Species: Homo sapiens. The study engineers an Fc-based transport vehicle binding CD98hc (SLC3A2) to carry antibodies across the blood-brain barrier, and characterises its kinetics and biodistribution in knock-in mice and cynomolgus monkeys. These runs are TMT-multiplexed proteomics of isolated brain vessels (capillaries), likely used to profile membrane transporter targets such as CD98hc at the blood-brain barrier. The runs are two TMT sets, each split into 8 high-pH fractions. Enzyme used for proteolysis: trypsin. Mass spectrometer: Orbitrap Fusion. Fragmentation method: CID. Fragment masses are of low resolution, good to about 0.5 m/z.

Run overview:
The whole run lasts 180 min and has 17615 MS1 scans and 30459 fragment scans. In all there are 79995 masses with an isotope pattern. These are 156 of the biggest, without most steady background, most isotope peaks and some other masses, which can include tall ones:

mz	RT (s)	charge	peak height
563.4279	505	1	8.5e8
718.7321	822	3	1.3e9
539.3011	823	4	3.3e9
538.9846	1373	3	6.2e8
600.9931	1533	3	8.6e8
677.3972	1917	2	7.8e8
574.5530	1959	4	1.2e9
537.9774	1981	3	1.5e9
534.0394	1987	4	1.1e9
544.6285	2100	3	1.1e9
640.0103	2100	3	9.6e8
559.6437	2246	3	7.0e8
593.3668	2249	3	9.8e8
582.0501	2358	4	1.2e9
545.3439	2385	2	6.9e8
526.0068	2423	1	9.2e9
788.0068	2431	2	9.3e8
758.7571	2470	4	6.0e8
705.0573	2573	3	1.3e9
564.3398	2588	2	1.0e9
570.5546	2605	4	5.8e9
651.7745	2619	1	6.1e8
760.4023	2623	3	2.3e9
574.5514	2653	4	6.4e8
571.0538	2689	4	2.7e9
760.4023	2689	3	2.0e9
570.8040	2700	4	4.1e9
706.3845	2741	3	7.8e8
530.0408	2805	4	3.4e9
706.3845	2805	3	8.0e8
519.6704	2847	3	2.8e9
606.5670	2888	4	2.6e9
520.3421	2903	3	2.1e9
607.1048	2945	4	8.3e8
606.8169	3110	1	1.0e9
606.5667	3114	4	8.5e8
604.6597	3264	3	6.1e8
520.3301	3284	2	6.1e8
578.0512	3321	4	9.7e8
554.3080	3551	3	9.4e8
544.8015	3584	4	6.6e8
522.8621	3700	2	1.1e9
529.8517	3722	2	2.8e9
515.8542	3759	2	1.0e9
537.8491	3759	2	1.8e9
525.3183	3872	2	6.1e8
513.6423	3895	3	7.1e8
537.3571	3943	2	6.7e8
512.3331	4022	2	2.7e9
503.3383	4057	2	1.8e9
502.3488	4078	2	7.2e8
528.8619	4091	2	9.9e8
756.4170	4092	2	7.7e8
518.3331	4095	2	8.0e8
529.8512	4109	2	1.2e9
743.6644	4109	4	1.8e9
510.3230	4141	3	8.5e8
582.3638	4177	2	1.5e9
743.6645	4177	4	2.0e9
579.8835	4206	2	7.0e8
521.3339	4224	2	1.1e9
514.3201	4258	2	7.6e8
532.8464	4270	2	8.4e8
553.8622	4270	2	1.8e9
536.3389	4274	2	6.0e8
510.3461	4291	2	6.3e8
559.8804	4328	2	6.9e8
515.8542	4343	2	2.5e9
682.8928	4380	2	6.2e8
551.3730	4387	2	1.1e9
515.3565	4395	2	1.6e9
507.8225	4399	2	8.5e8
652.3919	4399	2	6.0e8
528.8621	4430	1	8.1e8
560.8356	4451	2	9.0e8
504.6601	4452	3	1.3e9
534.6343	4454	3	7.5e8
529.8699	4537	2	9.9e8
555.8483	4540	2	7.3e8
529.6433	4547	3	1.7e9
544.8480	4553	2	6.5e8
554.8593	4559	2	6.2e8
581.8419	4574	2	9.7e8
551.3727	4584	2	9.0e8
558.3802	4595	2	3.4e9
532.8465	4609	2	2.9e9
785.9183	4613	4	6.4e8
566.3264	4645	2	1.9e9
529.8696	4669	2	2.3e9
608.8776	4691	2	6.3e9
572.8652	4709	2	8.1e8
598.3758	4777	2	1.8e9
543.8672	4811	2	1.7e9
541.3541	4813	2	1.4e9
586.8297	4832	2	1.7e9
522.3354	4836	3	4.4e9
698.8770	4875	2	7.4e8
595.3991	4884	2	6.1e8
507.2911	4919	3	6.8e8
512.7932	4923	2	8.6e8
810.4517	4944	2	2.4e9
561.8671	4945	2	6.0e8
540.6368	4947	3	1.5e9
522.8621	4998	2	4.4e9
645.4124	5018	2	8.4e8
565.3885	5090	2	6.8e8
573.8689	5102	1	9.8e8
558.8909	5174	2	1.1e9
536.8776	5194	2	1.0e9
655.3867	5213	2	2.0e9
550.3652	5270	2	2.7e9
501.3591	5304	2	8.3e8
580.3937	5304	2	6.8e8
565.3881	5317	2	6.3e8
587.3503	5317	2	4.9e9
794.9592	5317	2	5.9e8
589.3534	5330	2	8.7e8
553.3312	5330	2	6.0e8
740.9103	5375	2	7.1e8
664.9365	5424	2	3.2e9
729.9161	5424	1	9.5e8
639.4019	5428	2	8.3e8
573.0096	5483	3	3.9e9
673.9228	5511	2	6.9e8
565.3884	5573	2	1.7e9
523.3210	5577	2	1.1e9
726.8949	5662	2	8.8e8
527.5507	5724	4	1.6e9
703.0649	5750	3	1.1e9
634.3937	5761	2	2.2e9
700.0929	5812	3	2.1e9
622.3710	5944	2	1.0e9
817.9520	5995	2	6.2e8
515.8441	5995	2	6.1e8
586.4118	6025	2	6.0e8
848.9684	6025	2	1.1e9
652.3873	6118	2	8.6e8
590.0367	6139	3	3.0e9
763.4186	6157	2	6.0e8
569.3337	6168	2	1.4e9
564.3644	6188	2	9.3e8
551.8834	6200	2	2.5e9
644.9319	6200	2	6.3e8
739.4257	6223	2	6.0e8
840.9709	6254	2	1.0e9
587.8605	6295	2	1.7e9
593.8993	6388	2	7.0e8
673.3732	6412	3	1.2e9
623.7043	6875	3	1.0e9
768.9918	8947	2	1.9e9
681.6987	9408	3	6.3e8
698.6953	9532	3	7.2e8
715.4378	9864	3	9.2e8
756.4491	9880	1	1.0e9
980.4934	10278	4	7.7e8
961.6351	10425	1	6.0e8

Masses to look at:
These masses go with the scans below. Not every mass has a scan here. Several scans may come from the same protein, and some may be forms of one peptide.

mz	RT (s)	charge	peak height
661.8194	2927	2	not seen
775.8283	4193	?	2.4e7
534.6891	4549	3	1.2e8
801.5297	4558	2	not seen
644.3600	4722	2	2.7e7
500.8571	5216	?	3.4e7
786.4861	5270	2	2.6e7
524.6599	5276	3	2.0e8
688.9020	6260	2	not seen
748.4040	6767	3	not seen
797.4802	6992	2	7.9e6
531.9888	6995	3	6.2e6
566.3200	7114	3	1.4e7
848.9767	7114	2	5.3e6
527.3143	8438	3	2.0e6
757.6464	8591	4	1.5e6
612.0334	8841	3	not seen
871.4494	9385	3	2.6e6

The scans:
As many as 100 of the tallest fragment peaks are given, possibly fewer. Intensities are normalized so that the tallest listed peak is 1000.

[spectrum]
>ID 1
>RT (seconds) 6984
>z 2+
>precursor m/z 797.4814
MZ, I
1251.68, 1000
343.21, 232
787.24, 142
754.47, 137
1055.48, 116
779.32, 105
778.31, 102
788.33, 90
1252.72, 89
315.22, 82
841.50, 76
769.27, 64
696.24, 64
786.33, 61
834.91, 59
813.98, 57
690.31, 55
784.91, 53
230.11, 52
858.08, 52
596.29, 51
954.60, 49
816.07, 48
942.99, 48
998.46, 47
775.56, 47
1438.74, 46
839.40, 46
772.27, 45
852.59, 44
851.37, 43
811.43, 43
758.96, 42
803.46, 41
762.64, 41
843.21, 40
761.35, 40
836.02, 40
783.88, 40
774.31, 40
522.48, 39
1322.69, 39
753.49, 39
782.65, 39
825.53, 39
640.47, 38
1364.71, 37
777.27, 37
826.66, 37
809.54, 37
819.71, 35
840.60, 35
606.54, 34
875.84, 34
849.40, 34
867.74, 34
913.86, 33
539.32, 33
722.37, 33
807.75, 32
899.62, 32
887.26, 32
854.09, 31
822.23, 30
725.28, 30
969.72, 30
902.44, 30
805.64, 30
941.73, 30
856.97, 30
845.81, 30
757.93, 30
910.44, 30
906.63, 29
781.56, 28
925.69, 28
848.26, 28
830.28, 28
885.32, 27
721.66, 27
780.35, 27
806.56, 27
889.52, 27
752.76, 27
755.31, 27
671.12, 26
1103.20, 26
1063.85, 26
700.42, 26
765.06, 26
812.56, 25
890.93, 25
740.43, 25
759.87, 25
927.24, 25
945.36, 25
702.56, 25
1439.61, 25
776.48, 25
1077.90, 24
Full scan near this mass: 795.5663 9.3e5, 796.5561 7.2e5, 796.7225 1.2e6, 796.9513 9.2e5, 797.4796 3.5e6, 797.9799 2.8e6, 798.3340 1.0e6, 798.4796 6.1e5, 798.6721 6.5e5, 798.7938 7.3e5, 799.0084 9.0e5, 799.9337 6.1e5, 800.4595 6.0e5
Peptide candidates:
#1 (tmt)-LPVTLSSAGPVAPR	secure
Source protein: Paladin (PALD1, Q9ULE6)
What each peak is: 1251.68 y13 | 343.21 y3 or b1 | 754.47 y8 | 1055.48 y11 or b9 | 1252.72 y13 M+1 | 315.22 a1 | 841.50 y9 | 596.29 y6 | 954.60 y10 | 998.46 b8 | 1322.69 b12 | 753.49 b5 | 640.47 b4 | 755.31 y8 M+1

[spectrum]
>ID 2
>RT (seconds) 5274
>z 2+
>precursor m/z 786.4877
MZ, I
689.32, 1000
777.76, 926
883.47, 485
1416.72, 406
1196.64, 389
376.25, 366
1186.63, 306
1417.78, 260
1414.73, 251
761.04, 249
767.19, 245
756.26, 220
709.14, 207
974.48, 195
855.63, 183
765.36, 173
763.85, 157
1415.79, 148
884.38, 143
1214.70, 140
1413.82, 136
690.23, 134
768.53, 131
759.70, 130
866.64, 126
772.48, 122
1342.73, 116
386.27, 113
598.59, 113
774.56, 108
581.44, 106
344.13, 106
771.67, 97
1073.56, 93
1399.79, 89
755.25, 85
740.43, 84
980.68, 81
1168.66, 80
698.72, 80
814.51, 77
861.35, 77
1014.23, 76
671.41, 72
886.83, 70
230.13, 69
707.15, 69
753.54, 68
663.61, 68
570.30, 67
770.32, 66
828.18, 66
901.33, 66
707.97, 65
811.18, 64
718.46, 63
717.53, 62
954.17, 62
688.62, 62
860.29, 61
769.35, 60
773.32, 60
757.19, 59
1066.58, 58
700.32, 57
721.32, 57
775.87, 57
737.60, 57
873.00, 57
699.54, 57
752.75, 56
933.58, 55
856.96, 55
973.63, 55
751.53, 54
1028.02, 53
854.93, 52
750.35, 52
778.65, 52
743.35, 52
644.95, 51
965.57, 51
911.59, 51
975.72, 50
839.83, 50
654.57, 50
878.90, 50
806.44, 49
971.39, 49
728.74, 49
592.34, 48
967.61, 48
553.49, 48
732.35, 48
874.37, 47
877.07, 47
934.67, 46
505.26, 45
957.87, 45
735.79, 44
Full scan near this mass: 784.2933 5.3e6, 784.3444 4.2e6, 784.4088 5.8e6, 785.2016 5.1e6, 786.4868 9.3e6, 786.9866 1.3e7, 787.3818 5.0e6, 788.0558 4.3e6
Peptide candidates:
#1 (tmt)-RLVWVPSEK(tmt)	secure
Source protein: Myosin-11 (MYH11, P35749)
What each peak is: 689.32 y4 | 777.76 precursor-18^2 | 883.47 b5 | 1196.64 b8 | 376.25 y1 | 1186.63 y8 | 974.48 y6 | 884.38 b5 M+1 | 690.23 y4 M+1 | 386.27 b1 | 581.44 b3-17 | 1073.56 y7 | 980.68 b6 | 671.41 y4-18 | 570.30 a3 | 770.32 y5-18 | 592.34 y3 | 505.26 y2

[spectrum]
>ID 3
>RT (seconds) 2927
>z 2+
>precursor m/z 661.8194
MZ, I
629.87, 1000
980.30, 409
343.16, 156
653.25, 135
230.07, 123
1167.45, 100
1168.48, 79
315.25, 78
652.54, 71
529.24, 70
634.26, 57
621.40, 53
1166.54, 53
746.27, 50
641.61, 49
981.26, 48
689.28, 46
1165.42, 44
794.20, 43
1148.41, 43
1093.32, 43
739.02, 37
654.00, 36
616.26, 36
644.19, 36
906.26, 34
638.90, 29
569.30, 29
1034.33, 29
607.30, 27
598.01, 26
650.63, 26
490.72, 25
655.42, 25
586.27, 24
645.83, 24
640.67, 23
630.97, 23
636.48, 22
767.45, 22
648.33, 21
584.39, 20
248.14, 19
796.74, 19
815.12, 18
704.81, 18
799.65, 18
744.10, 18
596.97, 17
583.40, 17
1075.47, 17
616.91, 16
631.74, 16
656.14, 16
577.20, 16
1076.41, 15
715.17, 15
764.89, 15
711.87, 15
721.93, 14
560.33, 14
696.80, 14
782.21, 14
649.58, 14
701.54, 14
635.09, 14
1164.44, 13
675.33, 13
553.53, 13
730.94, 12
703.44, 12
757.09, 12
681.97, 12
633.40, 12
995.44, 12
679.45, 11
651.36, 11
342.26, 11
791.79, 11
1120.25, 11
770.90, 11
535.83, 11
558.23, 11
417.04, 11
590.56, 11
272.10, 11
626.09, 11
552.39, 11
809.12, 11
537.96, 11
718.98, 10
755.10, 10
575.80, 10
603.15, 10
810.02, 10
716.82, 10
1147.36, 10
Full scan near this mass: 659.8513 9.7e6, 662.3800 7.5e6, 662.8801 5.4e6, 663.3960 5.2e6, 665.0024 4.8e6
Peptide candidates:
#1 (tmt)-LWC(cam)GC(cam)QNR	secure
Source protein: Rho guanine nucleotide exchange factor 17 (ARHGEF17, Q96PE2)
What each peak is: 980.30 y7 | 343.16 b1 | 315.25 a1 | 529.24 b2 | 634.26 y5 | 746.27 b4 | 981.26 y7 M+1 | 689.28 b3 | 794.20 y6 | 1148.41 b7 | 616.26 y5-18 | 906.26 b5 | 1034.33 b6 | 490.72 y7^2 | 635.09 y5 M+1

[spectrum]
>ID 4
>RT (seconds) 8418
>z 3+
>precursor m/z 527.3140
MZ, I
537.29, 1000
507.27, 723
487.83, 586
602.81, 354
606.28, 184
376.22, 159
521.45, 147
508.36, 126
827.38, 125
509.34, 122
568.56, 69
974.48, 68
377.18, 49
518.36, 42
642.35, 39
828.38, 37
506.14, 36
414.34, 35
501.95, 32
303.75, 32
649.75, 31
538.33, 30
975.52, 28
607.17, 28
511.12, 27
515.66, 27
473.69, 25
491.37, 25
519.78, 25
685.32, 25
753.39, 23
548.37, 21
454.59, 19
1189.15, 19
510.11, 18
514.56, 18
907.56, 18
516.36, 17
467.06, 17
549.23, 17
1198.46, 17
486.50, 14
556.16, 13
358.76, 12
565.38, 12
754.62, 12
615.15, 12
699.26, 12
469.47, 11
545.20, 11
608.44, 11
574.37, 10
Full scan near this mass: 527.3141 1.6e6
Peptide candidates:
#1 (tmt)-VEALGQFVMK(tmt)	secure
Source protein: Guanine nucleotide-binding protein subunit beta-5 (GNB5, O14775)
What each peak is: 537.29 b8^2 | 507.27 y2 | 487.83 b7^2 | 602.81 b9^2 | 606.28 y3 | 376.22 y1 | 521.45 precursor-18^3 | 508.36 y2 M+1 | 827.38 b6 | 974.48 b7 | 642.35 b4 | 828.38 b6 M+1 | 414.34 b6^2 | 303.75 y3^2 | 975.52 b7 M+1 | 607.17 y3 M+1 | 753.39 y4

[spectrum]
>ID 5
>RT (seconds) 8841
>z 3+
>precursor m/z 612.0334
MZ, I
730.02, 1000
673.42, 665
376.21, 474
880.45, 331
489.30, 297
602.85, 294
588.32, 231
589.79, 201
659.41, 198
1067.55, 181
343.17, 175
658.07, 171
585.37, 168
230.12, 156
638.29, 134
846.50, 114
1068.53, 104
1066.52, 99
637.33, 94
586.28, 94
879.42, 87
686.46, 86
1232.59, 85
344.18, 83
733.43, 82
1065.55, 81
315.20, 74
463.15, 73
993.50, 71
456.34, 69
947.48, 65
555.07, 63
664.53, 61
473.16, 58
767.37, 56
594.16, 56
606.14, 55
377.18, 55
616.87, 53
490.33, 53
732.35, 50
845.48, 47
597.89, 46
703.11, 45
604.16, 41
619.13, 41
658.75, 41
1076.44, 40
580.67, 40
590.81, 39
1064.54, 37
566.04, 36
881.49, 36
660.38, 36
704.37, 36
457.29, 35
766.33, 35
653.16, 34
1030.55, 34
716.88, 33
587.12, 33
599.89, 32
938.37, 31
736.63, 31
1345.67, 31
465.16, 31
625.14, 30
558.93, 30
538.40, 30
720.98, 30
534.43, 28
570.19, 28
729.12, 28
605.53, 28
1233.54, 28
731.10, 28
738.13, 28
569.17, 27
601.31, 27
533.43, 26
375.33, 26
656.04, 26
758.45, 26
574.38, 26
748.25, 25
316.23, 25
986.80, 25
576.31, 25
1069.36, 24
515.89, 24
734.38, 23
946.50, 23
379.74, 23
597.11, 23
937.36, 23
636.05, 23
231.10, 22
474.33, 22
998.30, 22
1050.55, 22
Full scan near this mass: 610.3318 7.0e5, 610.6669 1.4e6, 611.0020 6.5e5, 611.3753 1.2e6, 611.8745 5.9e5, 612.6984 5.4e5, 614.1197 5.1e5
Peptide candidates:
#1 FTITPSTTQVVGILK(tmt)	secure
Source protein: F-actin-capping protein subunit alpha-2 (CAPZA2, P47755)
What each peak is: 730.02 b14^2 | 673.42 b13^2 | 376.21 y1 | 489.30 y2 | 588.32 b11^2 | 659.41 y4 | 585.37 y3-17 or y9-18^2 | 638.29 y10^2 | 686.46 y11^2 | 1232.59 b12 | 463.15 b4 | 377.18 y1 M+1 | 490.33 y2 M+1 | 1076.44 b10 | 660.38 y4 M+1 | 1345.67 b13 | 1233.54 b12 M+1 | 758.45 y5 | 748.25 b7

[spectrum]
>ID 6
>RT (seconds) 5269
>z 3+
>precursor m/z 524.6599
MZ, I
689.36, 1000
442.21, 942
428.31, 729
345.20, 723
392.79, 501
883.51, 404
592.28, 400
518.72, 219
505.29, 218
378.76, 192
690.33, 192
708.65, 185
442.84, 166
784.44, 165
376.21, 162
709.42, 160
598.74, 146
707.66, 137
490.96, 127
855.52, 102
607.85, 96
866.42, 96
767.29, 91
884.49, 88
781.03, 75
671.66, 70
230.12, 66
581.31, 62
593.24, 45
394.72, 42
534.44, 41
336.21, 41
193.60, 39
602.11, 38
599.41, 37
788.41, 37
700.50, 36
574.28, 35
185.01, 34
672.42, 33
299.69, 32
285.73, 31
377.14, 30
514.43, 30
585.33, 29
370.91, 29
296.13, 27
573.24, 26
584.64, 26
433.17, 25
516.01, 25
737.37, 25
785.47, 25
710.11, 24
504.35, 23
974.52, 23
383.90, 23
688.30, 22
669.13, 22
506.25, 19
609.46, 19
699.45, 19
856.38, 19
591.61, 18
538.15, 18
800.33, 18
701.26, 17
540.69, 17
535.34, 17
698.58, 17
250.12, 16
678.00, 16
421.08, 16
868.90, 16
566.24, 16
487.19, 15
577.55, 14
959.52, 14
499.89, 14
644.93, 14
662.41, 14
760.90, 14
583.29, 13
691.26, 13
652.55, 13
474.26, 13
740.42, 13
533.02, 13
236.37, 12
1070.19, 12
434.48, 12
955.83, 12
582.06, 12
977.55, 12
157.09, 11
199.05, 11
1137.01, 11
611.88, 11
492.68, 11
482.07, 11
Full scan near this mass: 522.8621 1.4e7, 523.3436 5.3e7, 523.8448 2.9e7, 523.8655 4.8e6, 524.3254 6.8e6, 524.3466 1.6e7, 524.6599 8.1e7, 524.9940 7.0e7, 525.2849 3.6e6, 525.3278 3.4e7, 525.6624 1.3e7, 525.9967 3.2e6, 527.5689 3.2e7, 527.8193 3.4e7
The same neutral mass as scan 2, in a different charge state and at about the same time. Shared peaks include scan 2's b5, y1, y2, y3, y4 and y6.
Peptide candidates:
#1 (tmt)-RLVWVPSEK(tmt)	secure
Source protein: Myosin-11 (MYH11, P35749)
What each peak is: 689.36 y4 | 442.21 b5^2 | 345.20 y4^2 | 392.79 b4^2 | 883.51 b5 | 592.28 y3 | 518.72 precursor-18^3 | 505.29 y2 | 690.33 y4 M+1 | 784.44 b4 | 376.21 y1 | 598.74 b8^2 | 490.96 b6^2 | 855.52 a5 | 884.49 b5 M+1 | 581.31 b3-17 | 593.24 y3 M+1 | 394.72 y5^2 | 534.44 b7^2 | 336.21 y4-18^2 | 193.60 b1^2 | 788.41 y5 | 574.28 y3-18 | 299.69 b3^2 | 377.14 y1 M+1 | 785.47 b4 M+1 | 974.52 y6 | 506.25 y2 M+1

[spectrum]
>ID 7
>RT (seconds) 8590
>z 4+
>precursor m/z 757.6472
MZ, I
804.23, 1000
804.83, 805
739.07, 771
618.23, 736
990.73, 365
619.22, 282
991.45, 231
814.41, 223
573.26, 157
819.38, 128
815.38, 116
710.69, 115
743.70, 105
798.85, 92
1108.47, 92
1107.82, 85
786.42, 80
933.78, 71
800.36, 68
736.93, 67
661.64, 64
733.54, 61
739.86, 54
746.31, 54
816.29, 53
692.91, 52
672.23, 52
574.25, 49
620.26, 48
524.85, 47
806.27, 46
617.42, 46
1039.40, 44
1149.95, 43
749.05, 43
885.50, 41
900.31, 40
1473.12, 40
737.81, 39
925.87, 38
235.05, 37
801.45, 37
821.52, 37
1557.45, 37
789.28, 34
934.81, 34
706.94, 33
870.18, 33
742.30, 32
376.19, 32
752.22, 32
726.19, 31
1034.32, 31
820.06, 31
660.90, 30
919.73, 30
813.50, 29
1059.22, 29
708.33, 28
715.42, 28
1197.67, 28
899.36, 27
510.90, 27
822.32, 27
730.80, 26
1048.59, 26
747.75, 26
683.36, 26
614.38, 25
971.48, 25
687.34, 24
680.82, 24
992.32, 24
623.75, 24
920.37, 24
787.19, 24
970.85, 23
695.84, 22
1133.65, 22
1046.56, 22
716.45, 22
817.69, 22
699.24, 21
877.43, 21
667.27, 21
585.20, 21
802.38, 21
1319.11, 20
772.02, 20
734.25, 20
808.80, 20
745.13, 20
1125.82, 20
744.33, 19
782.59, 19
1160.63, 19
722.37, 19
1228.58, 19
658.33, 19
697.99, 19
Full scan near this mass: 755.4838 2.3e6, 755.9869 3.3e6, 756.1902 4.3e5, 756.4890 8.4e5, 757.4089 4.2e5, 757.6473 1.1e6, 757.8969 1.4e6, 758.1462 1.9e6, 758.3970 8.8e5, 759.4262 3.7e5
Peptide candidates:
#1 (tmt)-C(cam)LDPVPHPINFGGPHNFVQVPGFPR	secure
Source protein: Contactin-associated protein 1 (CNTNAP1, P78357)
What each peak is: 804.23 y22^3 | 739.07 y20^3 | 618.23 b3 | 990.73 y18^2 | 619.22 b3 M+1 | 991.45 b16^2 | 814.41 b5 | 573.26 y5 | 819.38 b20^3 or y15-18^2 | 815.38 b5 M+1 | 710.69 b17^3 | 743.70 b18^3 | 1107.82 y20^2 | 800.36 y7 | 672.23 y6 | 574.25 y5 M+1 | 885.50 y16^2 | 801.45 y7 M+1 | 1059.22 y19^2 | 715.42 b4 | 899.36 y8 | 1048.59 b7 | 1046.56 y9 | 1160.63 y10

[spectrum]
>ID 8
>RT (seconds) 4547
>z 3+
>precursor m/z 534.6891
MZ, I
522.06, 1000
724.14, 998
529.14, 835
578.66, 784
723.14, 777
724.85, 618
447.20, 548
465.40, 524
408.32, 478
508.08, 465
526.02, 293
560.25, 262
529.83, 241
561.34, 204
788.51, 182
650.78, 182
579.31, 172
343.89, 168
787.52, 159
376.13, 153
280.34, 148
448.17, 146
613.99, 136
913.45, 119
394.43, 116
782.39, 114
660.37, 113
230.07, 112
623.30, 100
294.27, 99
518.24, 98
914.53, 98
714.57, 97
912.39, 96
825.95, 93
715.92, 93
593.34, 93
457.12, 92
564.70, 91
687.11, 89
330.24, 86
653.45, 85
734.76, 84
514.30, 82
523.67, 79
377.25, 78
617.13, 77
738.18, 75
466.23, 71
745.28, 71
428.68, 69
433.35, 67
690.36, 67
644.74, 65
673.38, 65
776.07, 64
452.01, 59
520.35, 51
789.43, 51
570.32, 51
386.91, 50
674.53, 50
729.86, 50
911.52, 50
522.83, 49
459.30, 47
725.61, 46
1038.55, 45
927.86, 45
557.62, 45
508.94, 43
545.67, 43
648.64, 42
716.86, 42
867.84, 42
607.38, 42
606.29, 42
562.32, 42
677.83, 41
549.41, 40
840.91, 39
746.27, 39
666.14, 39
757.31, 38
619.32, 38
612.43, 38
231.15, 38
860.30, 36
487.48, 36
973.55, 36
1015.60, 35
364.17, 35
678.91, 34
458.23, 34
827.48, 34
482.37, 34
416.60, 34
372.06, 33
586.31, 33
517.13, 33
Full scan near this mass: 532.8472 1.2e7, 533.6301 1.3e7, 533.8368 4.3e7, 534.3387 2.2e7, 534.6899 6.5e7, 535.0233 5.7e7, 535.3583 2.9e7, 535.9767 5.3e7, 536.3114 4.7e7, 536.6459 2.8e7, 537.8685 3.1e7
Peptide candidates:
#1 (tmt)-K(tmt)VENLIAK(tmt)	secure
Source protein: Laminin subunit beta-1 (LAMB1, P07942)
What each peak is: 522.06 b5^2 | 578.66 b6^2 | 447.20 y2 | 465.40 b4^2 | 408.32 b3^2 | 508.08 y7^2 | 560.25 y3 | 343.89 b2^2 | 787.52 y5 or a3 | 376.13 y1 | 448.17 y2 M+1 | 613.99 b7^2 | 394.43 y5^2 | 294.27 b1^2 | 673.38 y4 | 1015.60 y7

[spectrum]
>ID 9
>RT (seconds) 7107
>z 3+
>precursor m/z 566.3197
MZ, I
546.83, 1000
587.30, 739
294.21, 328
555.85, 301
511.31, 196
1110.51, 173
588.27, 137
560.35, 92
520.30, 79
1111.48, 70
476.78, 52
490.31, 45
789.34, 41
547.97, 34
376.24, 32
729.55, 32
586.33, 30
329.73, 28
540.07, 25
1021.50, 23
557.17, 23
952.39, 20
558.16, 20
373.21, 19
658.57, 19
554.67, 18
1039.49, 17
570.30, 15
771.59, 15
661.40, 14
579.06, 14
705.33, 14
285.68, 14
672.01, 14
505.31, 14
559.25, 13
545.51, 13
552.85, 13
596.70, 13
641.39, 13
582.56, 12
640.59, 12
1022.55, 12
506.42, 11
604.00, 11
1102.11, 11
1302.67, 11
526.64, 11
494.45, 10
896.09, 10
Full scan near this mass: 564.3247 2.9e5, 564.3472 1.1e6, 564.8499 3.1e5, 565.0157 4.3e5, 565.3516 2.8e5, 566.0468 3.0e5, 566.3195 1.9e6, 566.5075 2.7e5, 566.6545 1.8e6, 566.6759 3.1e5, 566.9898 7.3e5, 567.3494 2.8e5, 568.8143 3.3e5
Peptide candidates:
#1 (tmt)-WLPYYSAPNK(tmt)	secure
Source protein: Papilin (PAPLN, O95428)
What each peak is: 546.83 b7-18^2 | 587.30 y3 | 294.21 y3^2 | 555.85 b7^2 | 511.31 b2-18 or b6-18^2 | 1110.51 b7 | 588.27 y3 M+1 | 560.35 precursor-18^3 | 520.30 b6^2 | 1111.48 b7 M+1 | 476.78 b5^2 | 490.31 y2 | 789.34 b4 | 376.24 y1 | 329.73 y4^2 | 1021.50 b6-18 | 1039.49 b6 | 1022.55 b6-18 M+1

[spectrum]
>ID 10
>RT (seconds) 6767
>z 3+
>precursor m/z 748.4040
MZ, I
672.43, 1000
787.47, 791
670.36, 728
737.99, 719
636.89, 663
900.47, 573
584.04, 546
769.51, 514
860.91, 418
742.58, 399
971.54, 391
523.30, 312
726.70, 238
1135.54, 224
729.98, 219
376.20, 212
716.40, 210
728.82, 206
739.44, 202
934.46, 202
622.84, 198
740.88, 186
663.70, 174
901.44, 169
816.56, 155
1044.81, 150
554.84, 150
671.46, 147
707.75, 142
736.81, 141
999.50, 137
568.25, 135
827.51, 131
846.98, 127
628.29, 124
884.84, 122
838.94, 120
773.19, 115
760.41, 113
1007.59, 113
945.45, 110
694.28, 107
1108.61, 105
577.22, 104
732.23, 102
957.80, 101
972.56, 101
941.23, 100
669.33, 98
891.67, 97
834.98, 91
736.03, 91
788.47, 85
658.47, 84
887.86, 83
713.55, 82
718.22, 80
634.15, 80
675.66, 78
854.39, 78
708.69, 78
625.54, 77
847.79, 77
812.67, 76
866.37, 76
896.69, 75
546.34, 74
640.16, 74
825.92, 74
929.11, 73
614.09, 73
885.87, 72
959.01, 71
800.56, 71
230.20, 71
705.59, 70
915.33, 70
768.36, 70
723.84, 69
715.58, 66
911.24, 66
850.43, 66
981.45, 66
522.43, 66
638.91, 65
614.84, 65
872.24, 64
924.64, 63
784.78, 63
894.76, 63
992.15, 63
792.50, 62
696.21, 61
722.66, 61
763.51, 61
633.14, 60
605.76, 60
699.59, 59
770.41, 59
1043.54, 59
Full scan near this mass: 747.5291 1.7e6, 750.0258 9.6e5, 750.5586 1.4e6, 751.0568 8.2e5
Peptide candidates:
#1 (tmt)-VVSTNYNQHAMVFFK(tmt)	secure
Source protein: Neutrophil gelatinase-associated lipocalin (LCN2, P80188)
What each peak is: 672.43 b10^2 | 787.47 b12^2 | 670.36 y3 | 737.99 b11^2 | 636.89 b9^2 | 900.47 y5 | 769.51 y4 | 860.91 b13^2 | 742.58 precursor-18^3 | 971.54 y6 | 523.30 y2 | 1135.54 b8 | 376.20 y1 | 728.82 b11-18^2 | 934.46 b14^2 | 901.44 y5 M+1 | 554.84 y7^2 | 671.46 y3 M+1 | 568.25 b8^2 | 1007.59 b7 | 1108.61 y7 | 577.22 y12^3 | 957.80 y14^2 | 972.56 y6 M+1 | 770.41 y4 M+1

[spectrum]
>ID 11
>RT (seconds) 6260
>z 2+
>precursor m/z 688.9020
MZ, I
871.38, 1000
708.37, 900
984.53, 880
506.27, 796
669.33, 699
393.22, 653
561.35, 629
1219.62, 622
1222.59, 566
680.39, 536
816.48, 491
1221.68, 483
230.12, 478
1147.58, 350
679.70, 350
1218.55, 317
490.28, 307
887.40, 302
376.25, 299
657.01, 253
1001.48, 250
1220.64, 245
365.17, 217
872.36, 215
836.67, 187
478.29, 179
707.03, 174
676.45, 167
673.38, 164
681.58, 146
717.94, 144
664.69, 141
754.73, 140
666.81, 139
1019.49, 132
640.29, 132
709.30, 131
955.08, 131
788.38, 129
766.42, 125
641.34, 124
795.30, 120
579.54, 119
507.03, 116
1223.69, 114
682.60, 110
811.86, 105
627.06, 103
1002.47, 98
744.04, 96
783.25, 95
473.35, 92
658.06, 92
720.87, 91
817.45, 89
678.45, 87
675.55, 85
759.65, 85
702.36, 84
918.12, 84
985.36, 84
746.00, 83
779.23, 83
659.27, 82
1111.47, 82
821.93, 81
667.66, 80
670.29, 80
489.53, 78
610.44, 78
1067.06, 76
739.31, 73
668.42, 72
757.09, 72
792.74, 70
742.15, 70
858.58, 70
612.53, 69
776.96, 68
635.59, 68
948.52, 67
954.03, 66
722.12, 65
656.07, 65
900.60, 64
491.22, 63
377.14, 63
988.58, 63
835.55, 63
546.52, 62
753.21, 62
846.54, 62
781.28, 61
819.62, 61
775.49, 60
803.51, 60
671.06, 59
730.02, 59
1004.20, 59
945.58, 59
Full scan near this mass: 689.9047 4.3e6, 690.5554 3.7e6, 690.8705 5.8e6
Peptide candidates:
#1 (tmt)-EMAFPVPK(tmt)	probable
Source protein: WD repeat-containing protein 90 (WDR90, Q96KV7)
What each peak is: 708.37 b4 | 669.33 y4 | 561.35 b3 | 816.48 y5 | 679.70 precursor-18^2 | 490.28 b2 | 887.40 y6 | 376.25 y1 | 1001.48 b7 | 709.30 b4 M+1 | 1002.47 b7 M+1 | 473.35 y2 | 817.45 y5 M+1 | 670.29 y4 M+1 | 491.22 b2 M+1 | 377.14 y1 M+1

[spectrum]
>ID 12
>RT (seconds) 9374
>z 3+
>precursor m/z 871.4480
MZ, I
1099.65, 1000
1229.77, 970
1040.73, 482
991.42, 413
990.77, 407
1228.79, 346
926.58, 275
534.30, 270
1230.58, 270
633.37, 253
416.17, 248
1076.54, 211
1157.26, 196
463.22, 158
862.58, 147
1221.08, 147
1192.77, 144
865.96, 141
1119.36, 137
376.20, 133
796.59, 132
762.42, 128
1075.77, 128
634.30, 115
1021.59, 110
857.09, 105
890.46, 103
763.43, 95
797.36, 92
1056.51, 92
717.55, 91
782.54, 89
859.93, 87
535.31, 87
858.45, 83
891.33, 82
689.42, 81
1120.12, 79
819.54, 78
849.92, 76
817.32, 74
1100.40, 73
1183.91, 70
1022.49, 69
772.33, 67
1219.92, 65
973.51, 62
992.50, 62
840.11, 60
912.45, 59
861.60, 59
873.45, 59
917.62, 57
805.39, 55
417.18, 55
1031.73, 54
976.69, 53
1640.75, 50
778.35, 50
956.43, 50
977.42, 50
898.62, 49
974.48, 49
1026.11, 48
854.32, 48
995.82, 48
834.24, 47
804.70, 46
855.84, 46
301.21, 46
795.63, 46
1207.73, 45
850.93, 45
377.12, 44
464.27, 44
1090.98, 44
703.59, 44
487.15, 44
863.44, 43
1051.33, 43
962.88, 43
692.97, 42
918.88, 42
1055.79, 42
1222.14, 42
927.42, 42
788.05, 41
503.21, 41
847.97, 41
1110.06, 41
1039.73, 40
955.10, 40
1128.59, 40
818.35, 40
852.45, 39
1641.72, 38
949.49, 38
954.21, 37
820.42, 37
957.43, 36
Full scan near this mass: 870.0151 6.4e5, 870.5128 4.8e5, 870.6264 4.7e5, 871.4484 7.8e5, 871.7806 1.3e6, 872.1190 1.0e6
Peptide candidates:
#1 (tmt)-ADSWQRPFSTWMQEVASK(tmt)	secure
Source protein: Paladin (PALD1, Q9ULE6)
What each peak is: 990.77 b14^2 | 534.30 y3 | 633.37 y4 | 416.17 b2 | 463.22 y2 | 1119.36 b17^2 | 376.20 y1 | 796.59 b11^2 | 762.42 y5 | 1075.77 b16^2 | 634.30 y4 M+1 | 1021.59 y7 | 890.46 y6 | 535.31 y3 M+1 | 689.42 b4 or y10-18^2 | 817.32 b5 | 1022.49 y7 M+1 | 973.51 b6 | 873.45 y6-17 | 417.18 b2 M+1 | 956.43 b6-17 | 898.62 y13^2 | 974.48 b6 M+1 | 301.21 b1 | 1207.73 y8 | 377.12 y1 M+1 | 464.27 y2 M+1 | 503.21 b3 | 818.35 b5 M+1 | 957.43 b6-17 M+1

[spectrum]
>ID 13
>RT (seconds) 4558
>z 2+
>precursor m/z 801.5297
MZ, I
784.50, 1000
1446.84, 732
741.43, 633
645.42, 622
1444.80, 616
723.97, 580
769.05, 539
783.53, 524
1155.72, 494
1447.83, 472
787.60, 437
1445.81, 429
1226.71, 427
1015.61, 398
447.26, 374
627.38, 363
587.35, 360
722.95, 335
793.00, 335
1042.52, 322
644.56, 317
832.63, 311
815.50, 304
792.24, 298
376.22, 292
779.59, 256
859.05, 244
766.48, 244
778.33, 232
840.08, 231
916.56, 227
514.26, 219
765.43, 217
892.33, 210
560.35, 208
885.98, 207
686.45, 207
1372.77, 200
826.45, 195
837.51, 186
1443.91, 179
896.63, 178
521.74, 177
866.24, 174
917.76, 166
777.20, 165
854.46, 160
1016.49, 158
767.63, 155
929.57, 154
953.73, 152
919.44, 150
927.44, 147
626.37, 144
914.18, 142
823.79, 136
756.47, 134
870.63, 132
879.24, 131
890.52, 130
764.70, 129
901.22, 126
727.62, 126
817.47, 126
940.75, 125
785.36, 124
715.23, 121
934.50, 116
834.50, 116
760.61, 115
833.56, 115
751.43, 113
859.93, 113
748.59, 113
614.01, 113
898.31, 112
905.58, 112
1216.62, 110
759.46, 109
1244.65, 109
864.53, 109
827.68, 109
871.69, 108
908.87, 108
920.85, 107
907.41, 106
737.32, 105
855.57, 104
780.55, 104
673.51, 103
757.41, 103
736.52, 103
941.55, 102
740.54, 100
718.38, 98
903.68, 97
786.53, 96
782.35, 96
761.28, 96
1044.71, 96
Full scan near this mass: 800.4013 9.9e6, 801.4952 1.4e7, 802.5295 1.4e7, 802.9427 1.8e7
The same neutral mass as scan 8, at another charge and at about the same time. The peaks in common include that scan's y1, y2, y3, y4 and y7.
Peptide candidates:
#1 (tmt)-K(tmt)VENLIAK(tmt)	secure
Source protein: Laminin subunit beta-1 (LAMB1, P07942)
What each peak is: 1155.72 b6 | 787.60 y5 or a3 | 1226.71 b7 | 1015.61 y7 | 447.26 y2 | 587.35 b1 | 1042.52 b5 | 815.50 b3 | 376.22 y1 | 916.56 y6 | 560.35 y3 | 686.45 b2 | 917.76 y6 M+1 | 1016.49 y7 M+1 | 929.57 b4 | 673.51 y4

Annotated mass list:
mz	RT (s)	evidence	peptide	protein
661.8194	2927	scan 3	(tmt)-LWC(cam)GC(cam)QNR	ARHGEF17
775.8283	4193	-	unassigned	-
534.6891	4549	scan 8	(tmt)-K(tmt)VENLIAK(tmt)	LAMB1
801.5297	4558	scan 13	(tmt)-K(tmt)VENLIAK(tmt)	LAMB1
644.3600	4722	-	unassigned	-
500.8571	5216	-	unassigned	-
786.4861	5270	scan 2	(tmt)-RLVWVPSEK(tmt)	MYH11
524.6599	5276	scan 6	(tmt)-RLVWVPSEK(tmt)	MYH11
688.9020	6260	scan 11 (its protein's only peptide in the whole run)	(tmt)-EMAFPVPK(tmt)	WDR90 (rests on one peptide)
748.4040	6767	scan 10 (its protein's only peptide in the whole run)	(tmt)-VVSTNYNQHAMVFFK(tmt)	LCN2 (rests on one peptide)
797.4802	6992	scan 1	(tmt)-LPVTLSSAGPVAPR	PALD1
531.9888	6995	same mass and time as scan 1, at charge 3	(tmt)-LPVTLSSAGPVAPR	PALD1
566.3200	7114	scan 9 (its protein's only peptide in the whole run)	(tmt)-WLPYYSAPNK(tmt)	PAPLN (rests on one peptide)
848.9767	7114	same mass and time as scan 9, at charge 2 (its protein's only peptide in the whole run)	(tmt)-WLPYYSAPNK(tmt)	PAPLN (rests on one peptide)
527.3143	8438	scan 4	(tmt)-VEALGQFVMK(tmt)	GNB5
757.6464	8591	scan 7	(tmt)-C(cam)LDPVPHPINFGGPHNFVQVPGFPR	CNTNAP1
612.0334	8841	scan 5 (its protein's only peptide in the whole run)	FTITPSTTQVVGILK(tmt)	CAPZA2 (rests on one peptide)
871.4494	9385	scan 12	(tmt)-ADSWQRPFSTWMQEVASK(tmt)	PALD1

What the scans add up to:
- Scans 1 and 12: 2 peptides of Paladin (PALD1, Q9ULE6). These scans cover residues 463-476 and 793-810 of its 856 residues.